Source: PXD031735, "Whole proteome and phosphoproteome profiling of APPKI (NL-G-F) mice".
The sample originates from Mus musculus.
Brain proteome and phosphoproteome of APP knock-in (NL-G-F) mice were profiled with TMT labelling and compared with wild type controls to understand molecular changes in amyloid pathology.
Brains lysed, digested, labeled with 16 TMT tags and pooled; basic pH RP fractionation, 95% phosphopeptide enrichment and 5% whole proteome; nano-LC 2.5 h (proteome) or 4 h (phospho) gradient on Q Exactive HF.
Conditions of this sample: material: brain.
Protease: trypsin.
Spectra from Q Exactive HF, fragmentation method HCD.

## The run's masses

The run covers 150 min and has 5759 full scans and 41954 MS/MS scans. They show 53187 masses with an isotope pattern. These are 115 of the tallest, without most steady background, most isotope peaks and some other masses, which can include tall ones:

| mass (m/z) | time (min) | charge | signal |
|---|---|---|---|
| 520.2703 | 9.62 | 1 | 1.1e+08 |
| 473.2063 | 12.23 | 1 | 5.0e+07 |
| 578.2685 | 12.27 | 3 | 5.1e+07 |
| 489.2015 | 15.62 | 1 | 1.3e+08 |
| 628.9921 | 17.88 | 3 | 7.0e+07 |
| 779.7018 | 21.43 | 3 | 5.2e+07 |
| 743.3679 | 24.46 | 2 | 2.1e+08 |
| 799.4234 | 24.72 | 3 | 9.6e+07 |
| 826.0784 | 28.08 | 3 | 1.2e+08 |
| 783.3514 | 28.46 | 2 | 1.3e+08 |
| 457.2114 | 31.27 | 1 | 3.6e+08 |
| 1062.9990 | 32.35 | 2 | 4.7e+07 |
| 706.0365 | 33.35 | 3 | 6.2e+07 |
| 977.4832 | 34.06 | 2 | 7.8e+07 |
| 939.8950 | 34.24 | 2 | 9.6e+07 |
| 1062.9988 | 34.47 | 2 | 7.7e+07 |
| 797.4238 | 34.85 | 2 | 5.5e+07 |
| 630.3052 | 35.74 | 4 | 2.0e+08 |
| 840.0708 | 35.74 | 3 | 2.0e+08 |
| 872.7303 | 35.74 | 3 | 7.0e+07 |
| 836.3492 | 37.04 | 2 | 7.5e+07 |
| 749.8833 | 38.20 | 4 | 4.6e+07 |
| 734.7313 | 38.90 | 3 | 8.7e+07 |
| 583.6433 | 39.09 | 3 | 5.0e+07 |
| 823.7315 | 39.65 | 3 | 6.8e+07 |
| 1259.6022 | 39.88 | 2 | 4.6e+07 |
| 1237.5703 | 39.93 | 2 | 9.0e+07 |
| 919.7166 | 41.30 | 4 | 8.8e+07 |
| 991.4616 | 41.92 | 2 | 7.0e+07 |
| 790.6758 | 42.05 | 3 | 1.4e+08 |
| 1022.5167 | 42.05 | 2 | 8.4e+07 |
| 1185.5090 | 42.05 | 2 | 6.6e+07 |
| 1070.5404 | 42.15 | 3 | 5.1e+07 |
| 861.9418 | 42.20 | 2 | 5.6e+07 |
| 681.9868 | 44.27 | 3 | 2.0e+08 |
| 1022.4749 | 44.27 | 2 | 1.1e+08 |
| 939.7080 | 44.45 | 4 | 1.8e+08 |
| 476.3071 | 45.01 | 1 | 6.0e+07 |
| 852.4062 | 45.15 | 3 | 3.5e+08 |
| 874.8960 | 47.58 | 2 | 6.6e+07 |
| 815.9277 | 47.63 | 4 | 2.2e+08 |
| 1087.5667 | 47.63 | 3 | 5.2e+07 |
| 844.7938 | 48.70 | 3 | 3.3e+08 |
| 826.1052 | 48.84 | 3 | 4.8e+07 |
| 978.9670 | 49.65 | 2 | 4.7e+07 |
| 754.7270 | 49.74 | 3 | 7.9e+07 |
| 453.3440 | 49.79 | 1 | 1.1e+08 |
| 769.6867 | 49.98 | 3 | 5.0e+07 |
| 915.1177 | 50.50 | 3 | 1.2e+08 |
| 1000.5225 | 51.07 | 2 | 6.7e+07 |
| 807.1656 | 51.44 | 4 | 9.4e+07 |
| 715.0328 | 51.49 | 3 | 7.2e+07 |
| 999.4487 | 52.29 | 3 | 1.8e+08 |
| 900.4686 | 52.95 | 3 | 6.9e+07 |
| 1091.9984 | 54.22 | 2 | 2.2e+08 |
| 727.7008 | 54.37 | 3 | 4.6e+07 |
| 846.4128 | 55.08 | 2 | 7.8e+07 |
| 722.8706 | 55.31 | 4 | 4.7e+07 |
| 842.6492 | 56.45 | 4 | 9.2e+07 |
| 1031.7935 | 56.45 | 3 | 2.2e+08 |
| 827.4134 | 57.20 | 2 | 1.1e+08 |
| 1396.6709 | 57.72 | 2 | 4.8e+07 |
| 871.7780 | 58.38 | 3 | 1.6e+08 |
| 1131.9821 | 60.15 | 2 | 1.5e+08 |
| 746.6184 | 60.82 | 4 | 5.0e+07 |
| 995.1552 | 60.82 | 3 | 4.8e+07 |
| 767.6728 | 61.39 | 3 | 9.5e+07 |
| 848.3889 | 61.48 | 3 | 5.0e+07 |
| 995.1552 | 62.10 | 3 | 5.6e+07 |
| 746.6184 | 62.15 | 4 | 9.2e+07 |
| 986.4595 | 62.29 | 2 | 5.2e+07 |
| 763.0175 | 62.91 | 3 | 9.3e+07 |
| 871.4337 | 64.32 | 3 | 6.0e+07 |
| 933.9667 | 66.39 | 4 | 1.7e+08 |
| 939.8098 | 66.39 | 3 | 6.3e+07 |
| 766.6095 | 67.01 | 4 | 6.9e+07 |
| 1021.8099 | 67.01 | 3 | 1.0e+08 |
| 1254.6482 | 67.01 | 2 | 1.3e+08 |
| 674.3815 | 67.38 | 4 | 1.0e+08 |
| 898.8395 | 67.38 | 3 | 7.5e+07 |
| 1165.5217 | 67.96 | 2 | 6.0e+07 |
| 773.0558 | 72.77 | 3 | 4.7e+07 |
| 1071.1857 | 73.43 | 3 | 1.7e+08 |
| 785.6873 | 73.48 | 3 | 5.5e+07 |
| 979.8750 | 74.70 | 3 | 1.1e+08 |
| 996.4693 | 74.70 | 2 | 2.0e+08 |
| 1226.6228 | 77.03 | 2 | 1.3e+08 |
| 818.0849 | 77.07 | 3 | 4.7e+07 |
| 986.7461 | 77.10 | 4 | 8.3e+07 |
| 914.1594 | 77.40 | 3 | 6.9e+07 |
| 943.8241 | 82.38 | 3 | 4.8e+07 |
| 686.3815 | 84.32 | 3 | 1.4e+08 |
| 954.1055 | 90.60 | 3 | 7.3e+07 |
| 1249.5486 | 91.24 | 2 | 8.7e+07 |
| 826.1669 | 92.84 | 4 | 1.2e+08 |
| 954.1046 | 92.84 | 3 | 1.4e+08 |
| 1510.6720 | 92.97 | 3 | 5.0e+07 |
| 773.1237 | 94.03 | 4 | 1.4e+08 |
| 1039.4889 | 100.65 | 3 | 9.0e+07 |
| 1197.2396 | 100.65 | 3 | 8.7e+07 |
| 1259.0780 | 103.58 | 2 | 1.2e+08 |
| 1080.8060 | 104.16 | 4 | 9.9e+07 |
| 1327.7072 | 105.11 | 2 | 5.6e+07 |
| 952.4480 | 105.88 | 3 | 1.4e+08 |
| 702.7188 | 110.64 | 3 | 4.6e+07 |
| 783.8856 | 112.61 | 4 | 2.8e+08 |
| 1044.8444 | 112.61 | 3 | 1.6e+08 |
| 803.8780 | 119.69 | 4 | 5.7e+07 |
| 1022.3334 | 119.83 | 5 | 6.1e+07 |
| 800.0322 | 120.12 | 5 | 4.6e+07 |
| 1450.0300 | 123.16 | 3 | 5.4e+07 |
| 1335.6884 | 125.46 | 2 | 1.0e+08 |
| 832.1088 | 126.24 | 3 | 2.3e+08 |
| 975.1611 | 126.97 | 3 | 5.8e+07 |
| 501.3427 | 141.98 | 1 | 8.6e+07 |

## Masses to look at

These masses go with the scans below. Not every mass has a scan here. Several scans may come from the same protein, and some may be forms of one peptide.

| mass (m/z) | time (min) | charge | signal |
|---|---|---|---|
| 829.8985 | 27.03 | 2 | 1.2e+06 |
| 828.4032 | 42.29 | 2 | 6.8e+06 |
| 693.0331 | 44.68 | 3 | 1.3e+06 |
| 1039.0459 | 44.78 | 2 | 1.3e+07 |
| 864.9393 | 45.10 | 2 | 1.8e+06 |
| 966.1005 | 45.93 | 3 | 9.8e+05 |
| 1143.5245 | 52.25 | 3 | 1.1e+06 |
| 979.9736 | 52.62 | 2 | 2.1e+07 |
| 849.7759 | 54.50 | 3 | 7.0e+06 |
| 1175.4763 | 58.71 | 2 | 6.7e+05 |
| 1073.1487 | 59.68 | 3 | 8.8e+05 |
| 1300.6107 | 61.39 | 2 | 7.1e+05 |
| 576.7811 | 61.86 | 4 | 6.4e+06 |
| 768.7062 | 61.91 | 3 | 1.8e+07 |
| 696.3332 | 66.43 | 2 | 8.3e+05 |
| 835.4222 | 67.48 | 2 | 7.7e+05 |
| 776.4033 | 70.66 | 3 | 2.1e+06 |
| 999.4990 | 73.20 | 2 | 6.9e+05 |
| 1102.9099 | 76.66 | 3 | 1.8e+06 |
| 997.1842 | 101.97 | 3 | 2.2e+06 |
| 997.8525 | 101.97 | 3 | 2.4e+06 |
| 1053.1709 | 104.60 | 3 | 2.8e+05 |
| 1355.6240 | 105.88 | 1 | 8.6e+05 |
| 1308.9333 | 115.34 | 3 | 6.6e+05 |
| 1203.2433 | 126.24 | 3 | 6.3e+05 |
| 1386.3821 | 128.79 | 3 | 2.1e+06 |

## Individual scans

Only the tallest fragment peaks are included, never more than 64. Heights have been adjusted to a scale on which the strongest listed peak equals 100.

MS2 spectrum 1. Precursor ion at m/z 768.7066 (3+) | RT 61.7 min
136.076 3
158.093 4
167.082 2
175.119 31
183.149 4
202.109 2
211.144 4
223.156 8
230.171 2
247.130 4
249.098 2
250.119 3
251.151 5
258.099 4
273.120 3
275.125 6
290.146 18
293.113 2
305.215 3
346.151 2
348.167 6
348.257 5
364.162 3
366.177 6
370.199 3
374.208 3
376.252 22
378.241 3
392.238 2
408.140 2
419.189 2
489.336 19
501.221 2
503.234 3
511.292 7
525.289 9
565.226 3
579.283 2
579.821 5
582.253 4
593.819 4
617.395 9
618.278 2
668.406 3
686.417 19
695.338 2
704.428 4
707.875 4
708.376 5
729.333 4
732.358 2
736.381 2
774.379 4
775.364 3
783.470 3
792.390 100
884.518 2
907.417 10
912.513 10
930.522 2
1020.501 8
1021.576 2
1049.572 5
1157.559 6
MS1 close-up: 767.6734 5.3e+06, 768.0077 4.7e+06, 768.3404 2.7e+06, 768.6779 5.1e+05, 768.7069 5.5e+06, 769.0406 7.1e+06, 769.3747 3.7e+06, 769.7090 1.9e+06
Explained peaks:
175.119: y1 +R
290.146: y2 +D
419.189: y3 +E
582.253: y4 +Y
695.338: y5 +I
792.390: y6 +P
907.417: y7 +D
1020.501: y8 +I
1157.559: y9 +H
579.283: y9²⁺
376.252: b1 +[+304.2071]-A
489.336: b2 +L
617.395: b3 +Q
158.093: y1-NH3
273.120: y2-NH3
565.226: y4-NH3
774.379: y6-H2O
775.364: y6-NH3
686.417: b4-H3PO4
783.470: b5-H3PO4
912.513: b6-H3PO4
1049.572: b7-H3PO4
525.289: b7-H3PO4²⁺
593.819: b8-H3PO4²⁺
707.875: b10-H3PO4²⁺
348.257: a1
183.149: int PI-CO
211.144: int PI
223.156: int HI-CO
247.130: int HH-CO
251.151: int HI
275.125: int HH
293.113: int YE
346.151: int PEH-H2O
364.162: int PEH
366.177: int HID
374.208: int PIY
408.140: int YED
501.221: int PEHH
503.234: int HHID
618.278: int PIYED
729.333: int PEHHID
136.076: imm. Y
305.215: tag ion
708.376: b10-H3PO4²⁺ isotope
Best candidate: [+304.2071]-ALQS[+79.9663]PEHHIDPIYEDR
Confidence in the match: 0.99
Protein: Catenin delta-2 (Ctnnd2, O35927)

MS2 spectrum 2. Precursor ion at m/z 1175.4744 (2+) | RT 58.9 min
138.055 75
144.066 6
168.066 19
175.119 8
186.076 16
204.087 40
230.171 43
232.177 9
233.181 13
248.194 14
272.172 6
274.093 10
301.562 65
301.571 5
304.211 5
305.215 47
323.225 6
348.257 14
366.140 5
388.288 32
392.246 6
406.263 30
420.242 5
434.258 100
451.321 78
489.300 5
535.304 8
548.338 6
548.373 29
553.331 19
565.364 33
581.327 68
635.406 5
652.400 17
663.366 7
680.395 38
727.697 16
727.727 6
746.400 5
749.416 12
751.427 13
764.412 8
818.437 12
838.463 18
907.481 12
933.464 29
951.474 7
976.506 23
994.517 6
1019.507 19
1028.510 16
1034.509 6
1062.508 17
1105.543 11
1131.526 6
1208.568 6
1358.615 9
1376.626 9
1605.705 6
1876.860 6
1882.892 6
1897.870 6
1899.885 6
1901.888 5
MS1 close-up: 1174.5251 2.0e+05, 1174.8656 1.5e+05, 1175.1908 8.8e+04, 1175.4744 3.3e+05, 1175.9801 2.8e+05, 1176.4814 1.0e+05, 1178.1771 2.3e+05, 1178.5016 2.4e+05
Explained peaks:
451.321: y1 +K[+304.2071]
565.364: y2 +N
751.427: y4 +GE
838.463: y5 +S
434.258: b1 +[+304.2071]-E
581.327: b2 +F
680.395: b3 +V
548.338: y2-NH3
907.481: y6-H3PO4
994.517: y7-H3PO4
749.416: b4-H3PO4
406.263: a1
553.331: a2
652.400: a3
305.215: tag ion
Best candidate: [+304.2071]-EFVS[+79.9663]S[+79.9663]DESS[+79.9663]SGENK[+304.2071]
Confidence in the match: 0.35
Other candidates: [+304.2071]-EFVSS[+79.9663]DES[+79.9663]S[+79.9663]SGENK[+304.2071] (confidence 0.30); [+304.2071]-EFVS[+79.9663]SDES[+79.9663]S[+79.9663]SGENK[+304.2071] (confidence 0.25)
Too few site-determining ions to place the modification firmly.
Protein: FACT complex subunit SSRP1 (Ssrp1, Q08943)

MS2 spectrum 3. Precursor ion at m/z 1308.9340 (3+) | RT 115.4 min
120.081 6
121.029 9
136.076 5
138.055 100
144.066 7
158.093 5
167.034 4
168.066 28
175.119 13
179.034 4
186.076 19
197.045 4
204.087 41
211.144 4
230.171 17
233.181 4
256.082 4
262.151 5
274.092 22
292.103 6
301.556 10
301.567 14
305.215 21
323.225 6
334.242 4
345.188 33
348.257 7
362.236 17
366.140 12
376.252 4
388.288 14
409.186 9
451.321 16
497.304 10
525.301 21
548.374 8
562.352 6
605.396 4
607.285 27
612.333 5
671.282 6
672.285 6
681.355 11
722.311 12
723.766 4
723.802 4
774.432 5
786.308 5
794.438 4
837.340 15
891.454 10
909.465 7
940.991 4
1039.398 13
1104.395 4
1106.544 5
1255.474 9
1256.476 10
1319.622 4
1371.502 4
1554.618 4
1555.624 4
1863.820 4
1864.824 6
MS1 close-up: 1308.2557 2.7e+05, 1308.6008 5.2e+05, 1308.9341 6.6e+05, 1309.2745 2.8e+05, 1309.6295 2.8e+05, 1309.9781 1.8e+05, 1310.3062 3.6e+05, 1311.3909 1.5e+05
Explained peaks:
175.119: y1 +R
262.151: y2 +S
409.186: y3 +M[+15.9949]
671.282: y5 +FD
786.308: y6 +D
362.236: b1 +[+304.2071]-G
525.301: b2 +Y
612.333: b3 +S
158.093: y1-NH3
345.188: y3-CH4SO
607.285: y5-CH4SO
722.311: y6-CH4SO
837.340: y7-CH4SO
1039.398: y9-CH4SO
1255.474: y11-CH4SO
1554.618: y14-CH4SO
1863.820: y17-CH4SO
681.355: b4-H3PO4
794.438: b5-H3PO4
909.465: b6-H3PO4
334.242: a1
497.304: a2
120.081: imm. F
136.076: imm. Y
305.215: tag ion
672.285: y5 isotope
1256.476: y11-CH4SO isotope
1555.624: y14-CH4SO isotope
1864.824: y17-CH4SO isotope
Best candidate: [+304.2071]-GYSS[+79.9663]LDQSPDEK[+304.2071]PLVALDTDSDDDFDM[+15.9949]SR with an M+2 precursor
Confidence in the match: 0.70
Other candidates: [+304.2071]-GYSSLDQS[+79.9663]PDEK[+304.2071]PLVALDTDSDDDFDM[+15.9949]SR with an M+2 precursor (confidence 0.10)
Too few site-determining ions to place the modification firmly.
Protein: Protein FAM219A (Fam219a, Q9D772), if the peptide is right

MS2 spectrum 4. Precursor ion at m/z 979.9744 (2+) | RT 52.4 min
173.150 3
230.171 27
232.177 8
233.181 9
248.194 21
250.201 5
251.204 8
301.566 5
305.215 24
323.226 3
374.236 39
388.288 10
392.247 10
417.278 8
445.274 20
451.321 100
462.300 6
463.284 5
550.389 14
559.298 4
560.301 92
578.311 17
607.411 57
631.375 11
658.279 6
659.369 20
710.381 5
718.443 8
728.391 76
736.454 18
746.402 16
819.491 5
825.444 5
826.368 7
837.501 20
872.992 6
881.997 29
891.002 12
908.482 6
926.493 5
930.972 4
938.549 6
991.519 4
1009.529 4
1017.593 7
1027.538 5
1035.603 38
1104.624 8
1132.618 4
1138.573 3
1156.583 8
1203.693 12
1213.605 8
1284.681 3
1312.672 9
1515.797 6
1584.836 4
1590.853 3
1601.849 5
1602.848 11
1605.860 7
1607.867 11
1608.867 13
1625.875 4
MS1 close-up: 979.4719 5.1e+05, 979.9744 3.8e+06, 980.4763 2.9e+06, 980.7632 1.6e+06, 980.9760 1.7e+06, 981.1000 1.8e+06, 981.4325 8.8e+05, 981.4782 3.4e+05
Explained peaks:
451.321: y1 +K[+304.2071]
550.389: y2 +V
607.411: y3 +G
736.454: y4 +E
837.501: y5 +T
938.549: y6 +T
1035.603: y7 +P
658.279: b3 +[+304.2071]-S[+79.9663]AD
718.443: y4-H2O
819.491: y5-H2O
1017.593: y7-H2O
1104.624: y8-H3PO4
1203.693: y9-H3PO4
445.274: b2-H3PO4
560.301: b3-H3PO4
659.369: b4-H3PO4
826.368: b5-H3PO4
305.215: tag ion
Best candidate: [+304.2071]-S[+79.9663]ADVS[+79.9663]PTTEGVK[+304.2071]
Confidence in the match: 0.99
Protein: Tripartite motif-containing protein 2 (Trim2, Q9ESN6)

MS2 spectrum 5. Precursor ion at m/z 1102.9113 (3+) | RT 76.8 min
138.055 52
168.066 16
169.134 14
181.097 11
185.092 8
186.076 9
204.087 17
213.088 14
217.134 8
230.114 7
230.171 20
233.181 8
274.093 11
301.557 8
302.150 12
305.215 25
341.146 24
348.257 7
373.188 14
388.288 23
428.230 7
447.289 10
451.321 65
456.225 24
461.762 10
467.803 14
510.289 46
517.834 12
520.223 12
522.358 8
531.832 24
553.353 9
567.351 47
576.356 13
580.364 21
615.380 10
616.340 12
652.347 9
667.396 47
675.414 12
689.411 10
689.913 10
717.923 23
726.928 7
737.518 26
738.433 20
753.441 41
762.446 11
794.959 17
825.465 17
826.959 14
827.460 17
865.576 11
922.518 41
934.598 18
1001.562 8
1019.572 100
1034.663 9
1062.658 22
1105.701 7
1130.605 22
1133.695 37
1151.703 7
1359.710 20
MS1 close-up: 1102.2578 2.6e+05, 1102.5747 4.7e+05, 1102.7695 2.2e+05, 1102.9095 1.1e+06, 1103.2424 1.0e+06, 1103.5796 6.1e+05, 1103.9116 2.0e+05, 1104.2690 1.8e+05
Explained peaks:
451.321: y1 +K[+304.2071]
580.364: y2 +E
667.396: y3 +S
738.433: y4 +A
825.465: y5 +S
922.518: y6 +P
461.762: y6²⁺
1019.572: y7 +P
510.289: y7²⁺
1359.710: y10 +PDQ
737.518: b1 +[+304.2071]-K[+304.2071]
865.576: b2 +Q
616.340: b6²⁺
1001.562: y7-H2O
1130.605: y8-NH3
934.598: b3-H3PO4
467.803: b3-H3PO4²⁺
1062.658: b5-H3PO4
531.832: b5-H3PO4²⁺
1133.695: b6-H3PO4
567.351: b6-H3PO4²⁺
689.411: b8-H3PO4²⁺
717.923: b9-H3PO4²⁺
753.441: b10-H3PO4²⁺
826.959: b11-H3PO4²⁺
185.092: int PS
213.088: int PD
302.150: int PFG
341.146: int PDQ
373.188: int APFG
520.223: int PFGAM[+15.9949]
305.215: tag ion
689.913: b8-H3PO4²⁺ isotope
827.460: b11-H3PO4²⁺ isotope
Best candidate: [+304.2071]-K[+304.2071]QS[+79.9663]GAAPFGAM[+15.9949]PVPDQPPSASEK[+304.2071] with an M+1 precursor
Confidence in the match: 0.99
Protein: Catenin delta-2 (Ctnnd2, O35927)

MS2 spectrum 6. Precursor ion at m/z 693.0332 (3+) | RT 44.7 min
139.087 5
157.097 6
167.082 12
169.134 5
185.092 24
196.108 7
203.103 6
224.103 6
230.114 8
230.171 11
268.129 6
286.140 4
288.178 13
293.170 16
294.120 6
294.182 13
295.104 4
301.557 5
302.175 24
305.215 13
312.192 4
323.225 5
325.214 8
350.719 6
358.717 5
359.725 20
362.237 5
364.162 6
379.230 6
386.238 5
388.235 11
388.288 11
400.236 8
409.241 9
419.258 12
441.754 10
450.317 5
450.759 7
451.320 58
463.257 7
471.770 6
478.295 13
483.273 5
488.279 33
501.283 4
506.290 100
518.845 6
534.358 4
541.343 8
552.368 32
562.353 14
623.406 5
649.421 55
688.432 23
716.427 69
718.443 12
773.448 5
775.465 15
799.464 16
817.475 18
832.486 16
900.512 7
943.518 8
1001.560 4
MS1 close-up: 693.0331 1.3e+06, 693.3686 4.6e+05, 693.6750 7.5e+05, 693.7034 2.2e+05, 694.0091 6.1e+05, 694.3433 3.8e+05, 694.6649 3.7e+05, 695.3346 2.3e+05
Explained peaks:
451.320: y1 +K[+304.2071]
552.368: y2 +T
649.421: y3 +P
325.214: y3²⁺
362.237: b1 +[+304.2071]-G
419.258: b2 +G
506.290: b3 +S
716.427: b5 +PL
817.475: b6 +T
534.358: y2-H2O
718.443: y4-H3PO4
359.725: y4-H3PO4²⁺
775.465: y5-H3PO4
388.235: y5-H3PO4²⁺
832.486: y6-H3PO4
488.279: b3-H2O
799.464: b6-H2O
900.512: b7-H2O
1001.560: b8-H2O
478.295: a3
688.432: a5
157.097: int SP-CO
167.082: int SP-H2O
185.092: int SP
203.103: int TT
230.114: int TQ
294.182: int PLT-H2O
312.192: int PLT
305.215: tag ion
Best candidate: [+304.2071]-GGSPLTTTQGGS[+79.9663]PTK[+304.2071]
Confidence in the match: 0.99
Protein: Catenin delta-2 (Ctnnd2, O35927)

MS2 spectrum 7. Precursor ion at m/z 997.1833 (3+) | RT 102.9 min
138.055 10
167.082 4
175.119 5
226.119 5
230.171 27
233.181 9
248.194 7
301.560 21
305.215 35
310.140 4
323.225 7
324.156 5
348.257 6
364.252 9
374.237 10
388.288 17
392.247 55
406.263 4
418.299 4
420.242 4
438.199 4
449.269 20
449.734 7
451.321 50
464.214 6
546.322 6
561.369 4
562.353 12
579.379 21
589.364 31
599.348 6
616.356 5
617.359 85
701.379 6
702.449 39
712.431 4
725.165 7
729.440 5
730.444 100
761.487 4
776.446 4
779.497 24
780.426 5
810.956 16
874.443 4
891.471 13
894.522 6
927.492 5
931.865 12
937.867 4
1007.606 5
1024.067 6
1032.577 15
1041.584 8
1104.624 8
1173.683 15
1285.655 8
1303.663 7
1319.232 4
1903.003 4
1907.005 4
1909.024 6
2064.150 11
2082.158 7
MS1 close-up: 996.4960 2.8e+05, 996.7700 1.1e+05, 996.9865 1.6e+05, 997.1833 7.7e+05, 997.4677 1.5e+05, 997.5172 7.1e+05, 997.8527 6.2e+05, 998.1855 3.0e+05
Explained peaks:
451.321: y1 +K[+304.2071]
579.379: y2 +Q
779.497: y4 +SI
894.522: y5 +D
1007.606: y6 +I
392.247: b1 +[+304.2071]-S
449.269: b2 +G
546.322: b3 +P
617.359: b4 +A
730.444: b5 +L
776.446: b13²⁺
561.369: y2-H2O
562.353: y2-NH3
761.487: y4-H2O
1173.683: y8-H3PO4
891.471: y13-H3PO4²⁺
599.348: b4-H2O
712.431: b5-H2O
810.956: b14-H3PO4²⁺
364.252: a1
589.364: a4
702.449: a5
226.119: int GPA
324.156: int PPE
305.215: tag ion
Best candidate: [+304.2071]-SGPALPPEGTLARS[+79.9663]PS[+79.9663]IDSIQK[+304.2071]
Confidence in the match: 0.98
Protein: Catenin delta-2 (Ctnnd2, O35927)

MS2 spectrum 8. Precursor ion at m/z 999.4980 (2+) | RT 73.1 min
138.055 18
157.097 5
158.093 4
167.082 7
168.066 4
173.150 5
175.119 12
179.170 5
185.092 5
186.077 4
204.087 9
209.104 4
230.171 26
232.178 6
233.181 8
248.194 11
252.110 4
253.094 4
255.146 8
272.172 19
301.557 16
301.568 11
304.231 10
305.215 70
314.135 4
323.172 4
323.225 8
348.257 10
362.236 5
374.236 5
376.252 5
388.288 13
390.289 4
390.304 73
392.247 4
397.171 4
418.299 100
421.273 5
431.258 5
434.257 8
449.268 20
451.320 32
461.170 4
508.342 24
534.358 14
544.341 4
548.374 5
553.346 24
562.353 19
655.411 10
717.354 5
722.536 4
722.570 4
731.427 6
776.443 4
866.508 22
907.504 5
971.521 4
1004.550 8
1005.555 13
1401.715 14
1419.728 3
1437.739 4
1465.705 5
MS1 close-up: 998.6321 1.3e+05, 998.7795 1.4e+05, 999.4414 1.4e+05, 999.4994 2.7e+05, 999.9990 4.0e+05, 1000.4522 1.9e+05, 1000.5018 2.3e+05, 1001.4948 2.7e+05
Explained peaks:
451.320: y1 +K[+304.2071]
508.342: y2 +G
655.411: y3 +F
866.508: y5 +PN
418.299: b1 +[+304.2071]-I
731.427: b4 +PSE
390.304: a1
314.135: int PSE
461.170: int PSEM[+15.9949]
305.215: tag ion
Best candidate: [+304.2071]-IPSEM[+15.9949]SS[+79.9663]PNFGK[+304.2071]
Confidence in the match: 0.80
Other candidates: [+304.2071]-IPSEM[+15.9949]S[+79.9663]SPNFGK[+304.2071] (confidence 0.20)
Too few site-determining ions to place the modification firmly.
Protein: Sodium-dependent neutral amino acid transporter B(0)AT2 (Slc6a15, Q8BG16)

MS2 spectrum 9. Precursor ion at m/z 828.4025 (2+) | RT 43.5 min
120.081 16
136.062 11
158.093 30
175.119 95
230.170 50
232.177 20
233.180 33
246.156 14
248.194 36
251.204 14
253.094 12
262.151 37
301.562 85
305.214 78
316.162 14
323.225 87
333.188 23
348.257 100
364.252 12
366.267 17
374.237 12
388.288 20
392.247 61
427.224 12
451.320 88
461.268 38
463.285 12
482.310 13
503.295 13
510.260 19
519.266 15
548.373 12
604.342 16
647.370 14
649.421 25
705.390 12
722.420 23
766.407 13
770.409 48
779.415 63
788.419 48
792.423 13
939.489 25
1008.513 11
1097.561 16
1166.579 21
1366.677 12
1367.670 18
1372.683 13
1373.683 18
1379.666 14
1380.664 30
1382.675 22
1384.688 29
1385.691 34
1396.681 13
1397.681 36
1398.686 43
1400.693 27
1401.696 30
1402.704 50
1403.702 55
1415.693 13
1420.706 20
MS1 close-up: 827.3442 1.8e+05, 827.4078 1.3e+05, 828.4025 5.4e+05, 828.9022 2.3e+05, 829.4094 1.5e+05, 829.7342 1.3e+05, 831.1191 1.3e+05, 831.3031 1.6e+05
Explained peaks:
175.119: y1 +R
246.156: y2 +A
333.188: y3 +S
503.295: y5 +AV
604.342: y6 +T
705.390: y7 +T
792.423: y8 +S
939.489: y9 +F
1097.561: y11 +AS
392.247: b1 +[+304.2071]-S
158.093: y1-NH3
316.162: y3-NH3
1008.513: y10-H2O
1166.579: y12-H3PO4
461.268: b2-H3PO4
766.407: b5-H3PO4
364.252: a1
779.415: parent-H3PO4²⁺
120.081: imm. F
305.214: tag ion
Best candidate: [+304.2071]-SS[+79.9663]ASFSTTAVSAR
Confidence in the match: 0.55
Other candidates: [+304.2071]-SSAS[+79.9663]FSTTAVSAR (confidence 0.40)
Too few site-determining ions to place the modification firmly.
Protein: Isoform 2 of Syntaxin-binding protein 1 (Stxbp1, O08599-2) (or a close relative)

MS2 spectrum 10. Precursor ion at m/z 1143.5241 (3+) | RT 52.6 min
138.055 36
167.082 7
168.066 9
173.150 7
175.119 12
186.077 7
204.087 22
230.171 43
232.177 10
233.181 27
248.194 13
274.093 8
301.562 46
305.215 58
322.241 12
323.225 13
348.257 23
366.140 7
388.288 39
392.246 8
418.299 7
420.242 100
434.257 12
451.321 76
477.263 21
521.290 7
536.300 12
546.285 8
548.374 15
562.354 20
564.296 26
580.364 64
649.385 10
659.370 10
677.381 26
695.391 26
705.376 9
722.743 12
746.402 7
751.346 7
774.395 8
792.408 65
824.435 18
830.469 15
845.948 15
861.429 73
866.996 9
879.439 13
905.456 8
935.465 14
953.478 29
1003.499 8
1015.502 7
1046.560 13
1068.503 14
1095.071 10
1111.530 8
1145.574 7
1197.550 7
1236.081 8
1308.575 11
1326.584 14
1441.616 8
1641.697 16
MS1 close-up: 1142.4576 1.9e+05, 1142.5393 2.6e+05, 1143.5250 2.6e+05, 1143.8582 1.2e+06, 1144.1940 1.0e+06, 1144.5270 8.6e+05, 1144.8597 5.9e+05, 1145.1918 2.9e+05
Explained peaks:
451.321: y1 +K[+304.2071]
580.364: y2 +E
695.391: y3 +D
824.435: y4 +E
953.478: y5 +E
1068.503: y6 +D
1197.550: y7 +E
1326.584: y8 +E
1441.616: y9 +D
1641.697: y11 +AE
1236.081: y16²⁺
562.354: y2-H2O
677.381: y3-H2O
935.465: y5-H2O
1308.575: y8-H2O
546.285: b3-NH3
659.370: b4-NH3
774.395: b5-NH3
830.469: int PGK[+304.2071]QD
305.215: tag ion
Best candidate: [+304.2071]-NGSLDS[+79.9663]PGK[+304.2071]QDAEDEEDEEDEK[+304.2071]
Confidence in the match: 0.99
Protein: Nuclear migration protein nudC (Nudc, O35685)

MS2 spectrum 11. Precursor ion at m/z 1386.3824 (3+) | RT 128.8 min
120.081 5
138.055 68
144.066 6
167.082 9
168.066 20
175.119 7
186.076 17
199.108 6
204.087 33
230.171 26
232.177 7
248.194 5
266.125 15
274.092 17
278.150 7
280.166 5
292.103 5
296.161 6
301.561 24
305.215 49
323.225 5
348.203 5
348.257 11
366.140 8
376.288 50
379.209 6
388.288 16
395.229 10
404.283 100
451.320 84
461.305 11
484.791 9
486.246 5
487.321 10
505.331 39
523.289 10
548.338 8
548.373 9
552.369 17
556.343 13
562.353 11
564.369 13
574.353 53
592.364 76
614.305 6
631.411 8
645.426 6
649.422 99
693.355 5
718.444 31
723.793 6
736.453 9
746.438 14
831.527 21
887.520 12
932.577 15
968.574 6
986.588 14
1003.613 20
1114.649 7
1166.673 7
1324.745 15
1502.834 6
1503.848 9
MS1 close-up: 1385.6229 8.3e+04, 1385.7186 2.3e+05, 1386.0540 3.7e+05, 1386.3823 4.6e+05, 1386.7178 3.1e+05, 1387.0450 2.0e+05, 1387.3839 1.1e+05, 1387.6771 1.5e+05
Explained peaks:
451.320: y1 +K[+304.2071]
552.369: y2 +T
649.422: y3 +P
404.283: b1 +[+304.2071]-V
505.331: b2 +T
592.364: b3 +S
887.520: b6 +PPT
986.588: b7 +V
1114.649: b8 +Q
1502.834: b12
631.411: y3-H2O
718.444: y4-H3PO4
831.527: y5-H3PO4
932.577: y6-H3PO4
1003.613: y7-H3PO4
1166.673: y8-H3PO4
1324.745: y10-H3PO4
487.321: b2-H2O
574.353: b3-H2O
968.574: b7-H2O
376.288: a1
564.369: a3
199.108: int PT
266.125: int HQ
278.150: int PPT-H2O
296.161: int PPT
348.203: int PIH
379.209: int IHQ
395.229: int PPTV
523.289: int PPTVQ
305.215: tag ion
1503.848: b12 isotope
Best candidate: [+304.2071]-VTSPPTVQSTISSS[+79.9663]PIHQLSSTIGTYATLS[+79.9663]PTK[+304.2071] with an M+2 precursor
Confidence in the match: 0.30
Other candidates: [+304.2071]-VTSPPTVQSTISSSPIHQLS[+79.9663]STIGTYATLS[+79.9663]PTK[+304.2071] with an M+2 precursor (confidence 0.15); [+304.2071]-VTSPPTVQSTISSSPIHQLSS[+79.9663]TIGTYATLS[+79.9663]PTK[+304.2071] with an M+2 precursor (confidence 0.10); [+304.2071]-VTSPPTVQS[+79.9663]TISSSPIHQLSSTIGTYATLS[+79.9663]PTK[+304.2071] with an M+2 precursor (confidence 0.10)
Too few site-determining ions to place the modification firmly.
Protein: Catenin delta-2 (Ctnnd2, O35927), if the peptide is right

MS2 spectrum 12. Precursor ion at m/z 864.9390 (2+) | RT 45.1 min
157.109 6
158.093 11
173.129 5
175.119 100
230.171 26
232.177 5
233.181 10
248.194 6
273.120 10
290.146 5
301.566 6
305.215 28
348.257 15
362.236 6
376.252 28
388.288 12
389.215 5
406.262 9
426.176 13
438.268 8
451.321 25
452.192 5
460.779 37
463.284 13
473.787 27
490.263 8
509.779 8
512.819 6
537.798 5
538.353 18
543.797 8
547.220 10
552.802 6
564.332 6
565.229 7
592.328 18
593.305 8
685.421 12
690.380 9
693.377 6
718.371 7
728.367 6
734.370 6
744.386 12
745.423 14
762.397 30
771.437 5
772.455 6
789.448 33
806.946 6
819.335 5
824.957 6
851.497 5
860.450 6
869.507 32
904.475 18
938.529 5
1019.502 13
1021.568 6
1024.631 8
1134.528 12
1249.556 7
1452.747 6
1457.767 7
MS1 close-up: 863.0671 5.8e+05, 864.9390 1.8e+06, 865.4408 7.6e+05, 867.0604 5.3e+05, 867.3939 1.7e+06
Explained peaks:
451.321: y1 +K[+304.2071]
538.353: y2 +S
685.421: y3 +F
772.455: y4 +S
869.507: y5 +P
376.252: b1 +[+304.2071]-A
463.284: b2 +S
592.328: b3 +E
693.377: b4 +T
851.497: y5-H2O
938.529: y6-H3PO4
762.397: b5-H3PO4
348.257: a1
564.332: a3
305.215: tag ion
Best candidate: [+304.2071]-ASETS[+79.9663]PSFSK[+304.2071]
Confidence in the match: 0.99
Protein: Ataxin-2 (Atxn2, O70305)

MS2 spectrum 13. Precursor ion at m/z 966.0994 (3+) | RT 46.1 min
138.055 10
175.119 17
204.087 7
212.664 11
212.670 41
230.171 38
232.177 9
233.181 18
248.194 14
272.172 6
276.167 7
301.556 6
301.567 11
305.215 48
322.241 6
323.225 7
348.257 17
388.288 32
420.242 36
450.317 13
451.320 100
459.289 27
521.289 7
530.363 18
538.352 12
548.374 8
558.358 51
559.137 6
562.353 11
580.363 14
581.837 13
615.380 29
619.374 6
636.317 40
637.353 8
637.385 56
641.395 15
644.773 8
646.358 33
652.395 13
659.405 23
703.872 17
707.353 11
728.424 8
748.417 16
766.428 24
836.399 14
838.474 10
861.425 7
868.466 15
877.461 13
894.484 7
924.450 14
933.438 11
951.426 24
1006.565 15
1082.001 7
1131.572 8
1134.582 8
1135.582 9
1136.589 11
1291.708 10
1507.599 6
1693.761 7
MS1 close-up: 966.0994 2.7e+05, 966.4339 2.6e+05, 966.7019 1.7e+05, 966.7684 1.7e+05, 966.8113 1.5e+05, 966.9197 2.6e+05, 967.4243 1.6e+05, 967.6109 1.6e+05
Explained peaks:
451.320: y1 +K[+304.2071]
538.352: y2 +S
652.395: y3 +N
838.474: y4 +W
1006.565: y6 +PA
581.837: y7²⁺ +R
1291.708: y8 +E
646.358: y8²⁺
703.872: y9²⁺ +D
861.425: y12²⁺ +EAD
420.242: b1 +[+304.2071]-D
521.289: b2 +T
636.317: b3 +D
707.353: b4 +A
836.399: b5 +E
951.426: b6 +D
637.353: y8-H2O²⁺
924.450: y14-H3PO4²⁺
1082.001: y17-H3PO4²⁺
1507.599: b12-H3PO4
933.438: parent-H3PO4³⁺
305.215: tag ion
Best candidate: [+304.2071]-DTDAEDGS[+79.9663]EADDERPAWNSK[+304.2071]
Confidence in the match: 0.99
Protein: Sodium-dependent neutral amino acid transporter B(0)AT2 (Slc6a15, Q8BG16)

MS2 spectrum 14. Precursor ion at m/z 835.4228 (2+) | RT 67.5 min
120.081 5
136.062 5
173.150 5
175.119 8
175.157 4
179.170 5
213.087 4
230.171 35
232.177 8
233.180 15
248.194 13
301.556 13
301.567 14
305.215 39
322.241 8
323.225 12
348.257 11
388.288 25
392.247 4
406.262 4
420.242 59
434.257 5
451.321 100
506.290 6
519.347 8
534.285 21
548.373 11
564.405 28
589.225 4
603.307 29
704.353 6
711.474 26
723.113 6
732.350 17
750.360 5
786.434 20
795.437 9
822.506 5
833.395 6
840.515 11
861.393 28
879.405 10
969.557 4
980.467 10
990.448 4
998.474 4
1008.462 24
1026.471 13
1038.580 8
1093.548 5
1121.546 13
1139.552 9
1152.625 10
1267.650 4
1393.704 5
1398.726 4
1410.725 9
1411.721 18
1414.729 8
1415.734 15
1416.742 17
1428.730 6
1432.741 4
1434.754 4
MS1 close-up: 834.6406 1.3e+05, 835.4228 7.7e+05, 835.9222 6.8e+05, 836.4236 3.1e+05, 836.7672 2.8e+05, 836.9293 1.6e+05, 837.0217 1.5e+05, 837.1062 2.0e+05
Explained peaks:
451.321: y1 +K[+304.2071]
564.405: y2 +L
711.474: y3 +F
840.515: y4 +E
969.557: y5 +E
420.242: b1 +[+304.2071]-D
534.285: b2 +N
822.506: y4-H2O
1038.580: y6-H3PO4
1152.625: y7-H3PO4
603.307: b3-H3PO4
732.350: b4-H3PO4
861.393: b5-H3PO4
1008.462: b6-H3PO4
1121.546: b7-H3PO4
392.247: a1
506.290: a2
786.434: parent-H3PO4²⁺
120.081: imm. F
305.215: tag ion
Best candidate: [+304.2071]-DNS[+79.9663]EEFLK[+304.2071]
Confidence in the match: 0.99
Protein: Ataxin-2 (Atxn2, O70305)

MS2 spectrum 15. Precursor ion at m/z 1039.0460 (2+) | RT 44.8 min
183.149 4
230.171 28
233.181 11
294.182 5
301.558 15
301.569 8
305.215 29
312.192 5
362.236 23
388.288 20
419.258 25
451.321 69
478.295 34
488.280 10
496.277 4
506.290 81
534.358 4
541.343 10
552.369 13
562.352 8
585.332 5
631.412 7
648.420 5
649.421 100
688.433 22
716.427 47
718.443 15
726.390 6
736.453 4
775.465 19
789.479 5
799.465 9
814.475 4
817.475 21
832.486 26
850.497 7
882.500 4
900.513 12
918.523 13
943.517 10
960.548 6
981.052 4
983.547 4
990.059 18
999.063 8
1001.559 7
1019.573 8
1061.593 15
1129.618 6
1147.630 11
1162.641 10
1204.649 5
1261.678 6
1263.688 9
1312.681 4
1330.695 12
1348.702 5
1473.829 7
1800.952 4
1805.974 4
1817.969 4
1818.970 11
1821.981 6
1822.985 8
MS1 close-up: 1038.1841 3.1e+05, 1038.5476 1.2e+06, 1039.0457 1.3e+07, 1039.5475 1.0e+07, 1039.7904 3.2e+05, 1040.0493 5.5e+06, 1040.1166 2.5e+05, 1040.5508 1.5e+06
The same neutral mass as scan 6, at another charge and at about the same time. Recurring here: that scan's b1, b2, b3, b5, b6, y1, y2 and y3.
Explained peaks:
451.321: y1 +K[+304.2071]
552.369: y2 +T
649.421: y3 +P
362.236: b1 +[+304.2071]-G
419.258: b2 +G
506.290: b3 +S
716.427: b5 +PL
817.475: b6 +T
918.523: b7 +T
1019.573: b8 +T
1147.630: b9 +Q
1204.649: b10 +G
1261.678: b11 +G
534.358: y2-H2O
631.412: y3-H2O
718.443: y4-H3PO4
775.465: y5-H3PO4
832.486: y6-H3PO4
960.548: y7-H3PO4
1061.593: y8-H3PO4
1162.641: y9-H3PO4
1263.688: y10-H3PO4
1473.829: y12-H3PO4
488.280: b3-H2O
585.332: b4-H2O
799.465: b6-H2O
900.513: b7-H2O
1001.559: b8-H2O
1129.618: b9-H2O
1330.695: b12-H3PO4
478.295: a3
688.433: a5
789.479: a6
990.059: parent-H3PO4²⁺
294.182: int PLT-H2O
312.192: int PLT
305.215: tag ion
Best candidate: [+304.2071]-GGSPLTTTQGGS[+79.9663]PTK[+304.2071]
Confidence in the match: 0.99
Protein: Catenin delta-2 (Ctnnd2, O35927)

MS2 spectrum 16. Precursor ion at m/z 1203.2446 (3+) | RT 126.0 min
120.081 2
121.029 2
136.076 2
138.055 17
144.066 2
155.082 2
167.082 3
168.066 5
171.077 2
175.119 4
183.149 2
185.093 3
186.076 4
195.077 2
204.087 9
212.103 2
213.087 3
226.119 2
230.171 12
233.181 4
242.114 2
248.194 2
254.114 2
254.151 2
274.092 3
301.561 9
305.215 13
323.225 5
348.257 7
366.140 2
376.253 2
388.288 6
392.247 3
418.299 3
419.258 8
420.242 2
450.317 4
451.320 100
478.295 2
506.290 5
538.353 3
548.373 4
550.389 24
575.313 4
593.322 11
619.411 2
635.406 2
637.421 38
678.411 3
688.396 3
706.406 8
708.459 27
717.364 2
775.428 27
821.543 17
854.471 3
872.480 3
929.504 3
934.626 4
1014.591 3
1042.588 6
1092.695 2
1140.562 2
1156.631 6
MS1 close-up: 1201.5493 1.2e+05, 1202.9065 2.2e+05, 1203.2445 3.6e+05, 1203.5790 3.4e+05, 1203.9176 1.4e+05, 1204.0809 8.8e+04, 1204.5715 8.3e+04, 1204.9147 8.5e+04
Explained peaks:
451.320: y1 +K[+304.2071]
550.389: y2 +V
637.421: y3 +S
708.459: y4 +A
821.543: y5 +L
934.626: y6 +I
1092.695: y8 +SA
419.258: b1 +[+304.2071]-N
506.290: b2 +S
593.322: b3 +S
706.406: b4 +L
1140.562: b8
619.411: y3-H2O
575.313: b3-H2O
688.396: b4-H2O
775.428: b5-H3PO4
872.480: b6-H3PO4
929.504: b7-H3PO4
1042.588: b8-H3PO4
1156.631: b9-H3PO4
478.295: a2
678.411: a4
155.082: int PG
305.215: tag ion
Best candidate: [+304.2071]-NSSLS[+79.9663]PGLNTSNGDGS[+79.9663]ETETTSAILASVK[+304.2071] with an M+2 precursor
Confidence in the match: 0.15
Other candidates: [+304.2071]-NSSLS[+79.9663]PGLNTS[+79.9663]NGDGSETETTSAILASVK[+304.2071] with an M+2 precursor (confidence 0.15); [+304.2071]-NSSLS[+79.9663]PGLNTSNGDGSETET[+79.9663]TSAILASVK[+304.2071] with an M+2 precursor (confidence 0.15); [+304.2071]-NSSLS[+79.9663]PGLNTSNGDGSETETT[+79.9663]SAILASVK[+304.2071] with an M+2 precursor (confidence 0.15)
Too few site-determining ions to place the modification firmly.
Protein: Catenin delta-2 (Ctnnd2, O35927), if the peptide is right

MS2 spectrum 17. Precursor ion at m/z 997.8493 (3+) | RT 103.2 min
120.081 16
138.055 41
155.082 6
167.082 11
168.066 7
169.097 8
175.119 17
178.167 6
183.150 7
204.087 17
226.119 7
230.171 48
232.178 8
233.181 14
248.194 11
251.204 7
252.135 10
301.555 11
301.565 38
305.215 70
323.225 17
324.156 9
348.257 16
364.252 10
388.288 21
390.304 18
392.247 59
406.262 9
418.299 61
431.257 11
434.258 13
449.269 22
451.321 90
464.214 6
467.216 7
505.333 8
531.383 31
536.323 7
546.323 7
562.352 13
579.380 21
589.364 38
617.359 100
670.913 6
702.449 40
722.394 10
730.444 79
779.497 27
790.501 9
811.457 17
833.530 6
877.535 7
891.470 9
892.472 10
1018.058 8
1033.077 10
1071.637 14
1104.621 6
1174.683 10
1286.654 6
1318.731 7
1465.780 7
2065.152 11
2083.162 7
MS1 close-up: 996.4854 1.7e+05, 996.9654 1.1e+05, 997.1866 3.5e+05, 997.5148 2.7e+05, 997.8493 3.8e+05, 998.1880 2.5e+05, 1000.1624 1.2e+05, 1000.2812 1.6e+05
Explained peaks:
451.321: y1 +K[+304.2071]
579.380: y2 +Q
779.497: y4 +SI
392.247: b1 +[+304.2071]-S
449.269: b2 +G
546.323: b3 +P
617.359: b4 +A
730.444: b5 +L
562.352: y2-NH3
431.257: b2-H2O
364.252: a1
589.364: a4
702.449: a5
226.119: int GPA
324.156: int PPE
305.215: tag ion
Best candidate: [+304.2071]-SGPALPPEGTLARS[+79.9663]PS[+79.9663]IDSIQK[+304.2071] with an M+2 precursor
Confidence in the match: 0.40
Other candidates: [+304.2071]-SGPALPPEGT[+79.9663]LARS[+79.9663]PSIDSIQK[+304.2071] with an M+2 precursor (confidence 0.30); [+304.2071]-SGPALPPEGT[+79.9663]LARSPS[+79.9663]IDSIQK[+304.2071] with an M+2 precursor (confidence 0.20)
Too few site-determining ions to place the modification firmly.
Protein: Catenin delta-2 (Ctnnd2, O35927)

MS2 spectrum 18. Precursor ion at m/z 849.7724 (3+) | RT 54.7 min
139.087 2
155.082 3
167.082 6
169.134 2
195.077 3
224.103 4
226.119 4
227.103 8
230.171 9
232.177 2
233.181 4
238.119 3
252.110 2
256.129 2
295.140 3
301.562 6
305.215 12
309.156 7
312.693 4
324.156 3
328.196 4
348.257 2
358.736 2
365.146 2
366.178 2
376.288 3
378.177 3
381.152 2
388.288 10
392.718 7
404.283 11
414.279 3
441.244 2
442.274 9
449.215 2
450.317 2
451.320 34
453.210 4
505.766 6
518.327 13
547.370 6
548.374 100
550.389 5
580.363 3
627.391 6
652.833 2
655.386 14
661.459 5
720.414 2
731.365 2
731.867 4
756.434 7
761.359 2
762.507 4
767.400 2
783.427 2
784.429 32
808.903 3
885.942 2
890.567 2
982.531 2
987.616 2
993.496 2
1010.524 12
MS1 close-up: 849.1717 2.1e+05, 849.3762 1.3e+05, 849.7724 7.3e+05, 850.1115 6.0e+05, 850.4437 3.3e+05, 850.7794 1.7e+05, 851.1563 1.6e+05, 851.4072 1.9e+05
Explained peaks:
451.320: y1 +K[+304.2071]
548.374: y2 +P
661.459: y3 +I
762.507: y4 +T
890.567: y6 +GA
987.616: y7 +P
404.283: b1 +[+304.2071]-V
518.327: b2 +N
655.386: b3 +H
328.196: b3²⁺
784.429: b4 +E
392.718: b4²⁺
441.244: b5²⁺ +P
1010.524: b6 +E
505.766: b6²⁺
720.414: y13-H3PO4²⁺
767.400: b4-NH3
993.496: b6-NH3
652.833: b10-H3PO4²⁺
731.867: b12-H3PO4²⁺
808.903: b14-H3PO4²⁺
376.288: a1
627.391: a3
756.434: a4
982.531: a6
155.082: int PG
226.119: int PGA
227.103: int EP
238.119: int ASP-H2O
252.110: int NH
256.129: int ASP
324.156: int PEP
381.152: int NHE
305.215: tag ion
Best candidate: [+304.2071]-VNHEPEPAS[+79.9663]GASPGATIPK[+304.2071]
Confidence in the match: 0.60
Other candidates: [+304.2071]-VNHEPEPASGAS[+79.9663]PGATIPK[+304.2071] (confidence 0.35)
Too few site-determining ions to place the modification firmly.
Protein: Myc box-dependent-interacting protein 1 (Bin1, O08539)

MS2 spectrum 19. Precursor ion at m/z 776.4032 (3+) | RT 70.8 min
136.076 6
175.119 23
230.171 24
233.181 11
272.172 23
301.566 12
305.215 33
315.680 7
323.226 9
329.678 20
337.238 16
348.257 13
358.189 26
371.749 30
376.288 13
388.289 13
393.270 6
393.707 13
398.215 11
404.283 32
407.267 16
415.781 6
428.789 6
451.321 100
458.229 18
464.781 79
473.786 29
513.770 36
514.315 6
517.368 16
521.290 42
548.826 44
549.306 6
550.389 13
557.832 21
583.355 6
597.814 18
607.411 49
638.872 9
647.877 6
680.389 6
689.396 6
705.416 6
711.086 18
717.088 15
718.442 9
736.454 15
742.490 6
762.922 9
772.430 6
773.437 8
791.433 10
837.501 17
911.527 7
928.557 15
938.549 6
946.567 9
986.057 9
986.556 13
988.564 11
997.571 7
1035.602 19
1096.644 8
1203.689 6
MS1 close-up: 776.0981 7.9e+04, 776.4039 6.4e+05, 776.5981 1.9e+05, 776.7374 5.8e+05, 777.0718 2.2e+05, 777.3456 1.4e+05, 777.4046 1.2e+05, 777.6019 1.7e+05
Against scan 4, the neutral mass is about 368.25 Da heavier. Recurring here: that scan's y1, y2, y3, y4, y5, y6 and y7.
Explained peaks:
451.321: y1 +K[+304.2071]
550.389: y2 +V
607.411: y3 +G
736.454: y4 +E
837.501: y5 +T
938.549: y6 +T
1035.602: y7 +P
404.283: b1 +[+304.2071]-V
517.368: b2 +I
337.238: b3²⁺ +R
513.770: b6²⁺ +S[+79.9663]AD
718.442: y4-H2O
1203.689: y9-H3PO4
742.490: b4-H3PO4
371.749: b4-H3PO4²⁺
407.267: b5-H3PO4²⁺
928.557: b6-H3PO4
464.781: b6-H3PO4²⁺
514.315: b7-H3PO4²⁺
597.814: b8-H3PO4²⁺
376.288: a1
305.215: tag ion
Best candidate: [+304.2071]-VIRS[+79.9663]ADVS[+79.9663]PTTEGVK[+304.2071]
Confidence in the match: 0.99
Protein: Tripartite motif-containing protein 2 (Trim2, Q9ESN6)

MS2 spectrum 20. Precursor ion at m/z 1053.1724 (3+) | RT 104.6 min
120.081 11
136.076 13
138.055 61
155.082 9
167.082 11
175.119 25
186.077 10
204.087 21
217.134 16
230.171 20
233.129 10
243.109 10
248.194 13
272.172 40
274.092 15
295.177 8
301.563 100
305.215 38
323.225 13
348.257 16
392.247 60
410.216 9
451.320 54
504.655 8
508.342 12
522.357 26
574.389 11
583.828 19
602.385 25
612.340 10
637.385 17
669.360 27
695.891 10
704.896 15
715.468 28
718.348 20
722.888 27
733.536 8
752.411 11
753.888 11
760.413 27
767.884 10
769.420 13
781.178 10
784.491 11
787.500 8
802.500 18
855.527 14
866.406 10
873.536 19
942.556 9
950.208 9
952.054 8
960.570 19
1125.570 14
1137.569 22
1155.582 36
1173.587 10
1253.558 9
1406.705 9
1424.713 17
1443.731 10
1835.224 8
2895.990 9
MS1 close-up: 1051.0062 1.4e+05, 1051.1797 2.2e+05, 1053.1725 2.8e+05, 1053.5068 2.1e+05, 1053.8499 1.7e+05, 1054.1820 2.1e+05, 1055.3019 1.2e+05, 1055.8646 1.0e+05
Explained peaks:
175.119: y1 +R
272.172: y2 +P
1253.558: y10
392.247: b1 +[+304.2071]-S
602.385: b3 +PL
715.468: b4 +L
802.500: b5 +S
873.536: b6 +A
960.570: b7 +S
718.348: b11²⁺
767.884: b12²⁺ +V
1155.582: y10-H3PO4
1424.713: y13-H3PO4
784.491: b5-H2O
855.527: b6-H2O
942.556: b7-H2O
583.828: b9-H3PO4²⁺
612.340: b10-H3PO4²⁺
669.360: b11-H3PO4²⁺
769.420: b13-H3PO4²⁺
574.389: a3
136.076: imm. Y
305.215: tag ion
Best candidate: [+304.2071]-SPLLSASHS[+79.9663]GNVTPTAPPYLQESS[+79.9663]PR
Confidence in the match: 0.80
Other candidates: [+304.2071]-SPLLSASHS[+79.9663]GNVTPTAPPYLQES[+79.9663]SPR (confidence 0.15)
Too few site-determining ions to place the modification firmly.
Protein: Type 2 phosphatidylinositol 4,5-bisphosphate 4-phosphatase (Pip4p2, Q9CZX7)

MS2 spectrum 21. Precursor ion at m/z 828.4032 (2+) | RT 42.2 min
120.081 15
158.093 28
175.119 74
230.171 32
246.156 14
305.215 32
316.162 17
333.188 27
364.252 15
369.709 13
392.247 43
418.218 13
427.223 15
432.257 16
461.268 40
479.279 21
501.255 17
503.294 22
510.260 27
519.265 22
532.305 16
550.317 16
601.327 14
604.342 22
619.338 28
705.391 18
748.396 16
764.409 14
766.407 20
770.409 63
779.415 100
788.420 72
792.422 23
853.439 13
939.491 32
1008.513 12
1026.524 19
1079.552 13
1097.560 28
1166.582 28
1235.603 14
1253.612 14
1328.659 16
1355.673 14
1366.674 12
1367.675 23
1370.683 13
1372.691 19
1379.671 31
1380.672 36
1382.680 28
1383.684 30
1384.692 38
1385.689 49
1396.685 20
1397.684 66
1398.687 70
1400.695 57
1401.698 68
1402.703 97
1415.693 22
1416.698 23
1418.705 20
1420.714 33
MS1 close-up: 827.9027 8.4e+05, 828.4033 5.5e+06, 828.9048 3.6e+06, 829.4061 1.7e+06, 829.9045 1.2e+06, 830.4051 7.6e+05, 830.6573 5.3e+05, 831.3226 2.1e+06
Explained peaks:
175.119: y1 +R
246.156: y2 +A
333.188: y3 +S
432.257: y4 +V
503.294: y5 +A
604.342: y6 +T
705.391: y7 +T
792.422: y8 +S
939.491: y9 +F
392.247: b1 +[+304.2071]-S
479.279: b2 +S
550.317: b3 +A
158.093: y1-NH3
316.162: y3-NH3
1008.513: y10-H3PO4
1079.552: y11-H3PO4
1166.582: y12-H3PO4
461.268: b2-H2O
532.305: b3-H2O
619.338: b4-H3PO4
766.407: b5-H3PO4
853.439: b6-H3PO4
364.252: a1
779.415: parent-H3PO4²⁺
120.081: imm. F
305.215: tag ion
Best candidate: [+304.2071]-SSAS[+79.9663]FSTTAVSAR
Confidence in the match: 0.95
Protein: Isoform 2 of Syntaxin-binding protein 1 (Stxbp1, O08599-2) (or a close relative)

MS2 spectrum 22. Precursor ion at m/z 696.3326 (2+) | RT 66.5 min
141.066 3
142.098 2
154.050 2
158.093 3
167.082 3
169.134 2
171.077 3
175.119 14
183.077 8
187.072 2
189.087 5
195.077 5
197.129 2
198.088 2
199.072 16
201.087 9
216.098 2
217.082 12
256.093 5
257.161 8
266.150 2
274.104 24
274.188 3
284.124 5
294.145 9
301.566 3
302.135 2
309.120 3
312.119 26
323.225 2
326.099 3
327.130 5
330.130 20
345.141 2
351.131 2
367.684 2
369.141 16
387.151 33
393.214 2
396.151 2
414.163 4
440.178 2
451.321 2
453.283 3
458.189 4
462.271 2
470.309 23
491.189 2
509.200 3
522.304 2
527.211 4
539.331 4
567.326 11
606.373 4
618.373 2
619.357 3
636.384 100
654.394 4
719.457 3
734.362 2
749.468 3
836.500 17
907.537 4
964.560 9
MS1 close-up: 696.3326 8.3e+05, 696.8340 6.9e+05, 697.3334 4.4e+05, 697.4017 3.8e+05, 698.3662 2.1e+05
Explained peaks:
175.119: y1 +R
274.188: y2 +V
470.309: y4 +PV
734.362: y6 +PS[+79.9663]
367.684: y6²⁺
201.087: b2 +[+42.0106]-AS
330.130: b3 +E
387.151: b4 +G
458.189: b5 +A
158.093: y1-NH3
257.161: y2-NH3
453.283: y4-NH3
539.331: y5-H3PO4
636.384: y6-H3PO4
749.468: y7-H3PO4
836.500: y8-H3PO4
907.537: y9-H3PO4
964.560: y10-H3PO4
183.077: b2-H2O
312.119: b3-H2O
369.141: b4-H2O
440.178: b5-H2O
527.211: b6-H2O
302.135: a3
169.134: int PV-CO
187.072: int EG
189.087: int SE-CO
197.129: int PV
198.088: int GAS-H2O
199.072: int SE-H2O
216.098: int GAS
217.082: int SE
256.093: int SEG-H2O
274.104: int SEG
345.141: int SEGA
Best candidate: [+42.0106]-ASEGASIPS[+79.9663]PVVR
Confidence in the match: 0.99
Protein: Tripartite motif-containing protein 2 (Trim2, Q9ESN6)

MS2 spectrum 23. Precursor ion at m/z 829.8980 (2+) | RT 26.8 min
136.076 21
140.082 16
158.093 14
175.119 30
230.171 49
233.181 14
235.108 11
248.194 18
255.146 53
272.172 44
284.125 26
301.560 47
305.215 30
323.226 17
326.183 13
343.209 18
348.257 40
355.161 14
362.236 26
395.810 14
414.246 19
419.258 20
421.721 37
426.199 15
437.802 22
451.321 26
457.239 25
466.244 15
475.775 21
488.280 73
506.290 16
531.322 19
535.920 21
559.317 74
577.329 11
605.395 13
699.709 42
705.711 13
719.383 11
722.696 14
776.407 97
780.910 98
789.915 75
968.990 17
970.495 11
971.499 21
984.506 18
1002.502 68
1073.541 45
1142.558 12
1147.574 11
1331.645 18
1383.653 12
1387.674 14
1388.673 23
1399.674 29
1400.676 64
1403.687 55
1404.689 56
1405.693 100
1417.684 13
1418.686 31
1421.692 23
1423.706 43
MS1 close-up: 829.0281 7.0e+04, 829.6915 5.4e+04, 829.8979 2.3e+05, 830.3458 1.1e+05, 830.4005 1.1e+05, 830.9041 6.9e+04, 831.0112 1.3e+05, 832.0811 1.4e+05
Explained peaks:
175.119: y1 +R
272.172: y2 +P
343.209: y3 +A
414.246: y4 +A
719.383: y7 +AAY
776.407: y8 +G
1002.502: y10 +PE
1073.541: y11 +A
362.236: b1 +[+304.2071]-G
419.258: b2 +G
158.093: y1-NH3
255.146: y2-NH3
326.183: y3-NH3
1142.558: y12-H3PO4
488.280: b3-H3PO4
559.317: b4-H3PO4
984.506: b9-H3PO4
1147.574: b10-H3PO4
780.910: parent-H3PO4²⁺
284.125: int PEG
355.161: int APEG
426.199: int PEGAA
136.076: imm. Y
305.215: tag ion
Best candidate: [+304.2071]-GGS[+79.9663]APEGAAYAAPR
Confidence in the match: 0.99
Protein: Catenin delta-2 (Ctnnd2, O35927)

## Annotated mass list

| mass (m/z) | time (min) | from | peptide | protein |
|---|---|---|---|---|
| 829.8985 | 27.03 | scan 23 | [+304.2071]-GGS[+79.9663]APEGAAYAAPR | Ctnnd2 |
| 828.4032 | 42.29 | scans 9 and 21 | [+304.2071]-SSAS[+79.9663]FSTTAVSAR | Stxbp1 (or a close relative) |
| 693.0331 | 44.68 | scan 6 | [+304.2071]-GGSPLTTTQGGS[+79.9663]PTK[+304.2071] | Ctnnd2 |
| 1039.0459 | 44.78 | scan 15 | [+304.2071]-GGSPLTTTQGGS[+79.9663]PTK[+304.2071] | Ctnnd2 |
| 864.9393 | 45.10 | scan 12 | [+304.2071]-ASETS[+79.9663]PSFSK[+304.2071] | Atxn2 |
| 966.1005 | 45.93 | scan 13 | [+304.2071]-DTDAEDGS[+79.9663]EADDERPAWNSK[+304.2071] | Slc6a15 |
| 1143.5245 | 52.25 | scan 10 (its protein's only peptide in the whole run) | [+304.2071]-NGSLDS[+79.9663]PGK[+304.2071]QDAEDEEDEEDEK[+304.2071] | Nudc (rests on one peptide) |
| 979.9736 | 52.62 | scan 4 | [+304.2071]-S[+79.9663]ADVS[+79.9663]PTTEGVK[+304.2071] | Trim2 |
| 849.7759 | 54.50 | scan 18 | [+304.2071]-VNHEPEPAS[+79.9663]GASPGATIPK[+304.2071] (site uncertain) | Bin1 |
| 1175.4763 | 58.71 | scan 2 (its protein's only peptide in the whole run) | [+304.2071]-EFVS[+79.9663]S[+79.9663]DESS[+79.9663]SGENK[+304.2071] (site uncertain) | Ssrp1 (rests on one peptide) |
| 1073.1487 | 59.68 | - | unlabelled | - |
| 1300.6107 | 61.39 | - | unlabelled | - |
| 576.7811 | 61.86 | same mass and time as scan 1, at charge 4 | [+304.2071]-ALQS[+79.9663]PEHHIDPIYEDR | Ctnnd2 |
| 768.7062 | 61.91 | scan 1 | [+304.2071]-ALQS[+79.9663]PEHHIDPIYEDR | Ctnnd2 |
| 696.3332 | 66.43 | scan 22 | [+42.0106]-ASEGASIPS[+79.9663]PVVR | Trim2 |
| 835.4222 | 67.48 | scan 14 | [+304.2071]-DNS[+79.9663]EEFLK[+304.2071] | Atxn2 |
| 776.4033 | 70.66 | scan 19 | [+304.2071]-VIRS[+79.9663]ADVS[+79.9663]PTTEGVK[+304.2071] | Trim2 |
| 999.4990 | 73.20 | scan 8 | [+304.2071]-IPSEM[+15.9949]SS[+79.9663]PNFGK[+304.2071] (site uncertain) | Slc6a15 |
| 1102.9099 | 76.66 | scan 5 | [+304.2071]-K[+304.2071]QS[+79.9663]GAAPFGAM[+15.9949]PVPDQPPSASEK[+304.2071] with an M+1 precursor | Ctnnd2 |
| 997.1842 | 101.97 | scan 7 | [+304.2071]-SGPALPPEGTLARS[+79.9663]PS[+79.9663]IDSIQK[+304.2071] | Ctnnd2 |
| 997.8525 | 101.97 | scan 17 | [+304.2071]-SGPALPPEGTLARS[+79.9663]PS[+79.9663]IDSIQK[+304.2071] with an M+2 precursor (site uncertain) | Ctnnd2 |
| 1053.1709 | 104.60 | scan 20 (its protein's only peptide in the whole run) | [+304.2071]-SPLLSASHS[+79.9663]GNVTPTAPPYLQESS[+79.9663]PR (site uncertain) | Pip4p2 (rests on one peptide) |
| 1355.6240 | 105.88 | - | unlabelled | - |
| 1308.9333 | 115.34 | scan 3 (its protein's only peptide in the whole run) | [+304.2071]-GYSS[+79.9663]LDQSPDEK[+304.2071]PLVALDTDSDDDFDM[+15.9949]SR with an M+2 precursor (uncertain) | Fam219a, if the peptide is right (rests on one peptide) |
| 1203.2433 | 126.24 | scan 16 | [+304.2071]-NSSLS[+79.9663]PGLNTSNGDGS[+79.9663]ETETTSAILASVK[+304.2071] with an M+2 precursor (only a guess) | Ctnnd2, if the peptide is right |
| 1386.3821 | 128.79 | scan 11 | [+304.2071]-VTSPPTVQSTISSS[+79.9663]PIHQLSSTIGTYATLS[+79.9663]PTK[+304.2071] with an M+2 precursor (only a guess) | Ctnnd2, if the peptide is right |

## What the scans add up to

- Scans 1, 5, 6, 7, 15, 17 and 23: 5 peptides of Catenin delta-2 (Ctnnd2, O35927). These scans cover residues 5-27, 262-276, 280-293, 409-424 and 516-537 of its 1247 residues. Scans 11 and 16 may belong here too.
- Scans 4, 19 and 22: 3 peptides of Tripartite motif-containing protein 2 (Trim2, Q9ESN6). These scans cover residues 2-14 and 421-435 of its 744 residues.
- Scans 8 and 13: 2 peptides of Sodium-dependent neutral amino acid transporter B(0)AT2 (Slc6a15, Q8BG16). These scans cover residues 48-67 and 681-692 of its 729 residues.
- Scans 12 and 14: 2 peptides of Ataxin-2 (Atxn2, O70305). These scans cover residues 398-405 and 737-746 of its 1285 residues.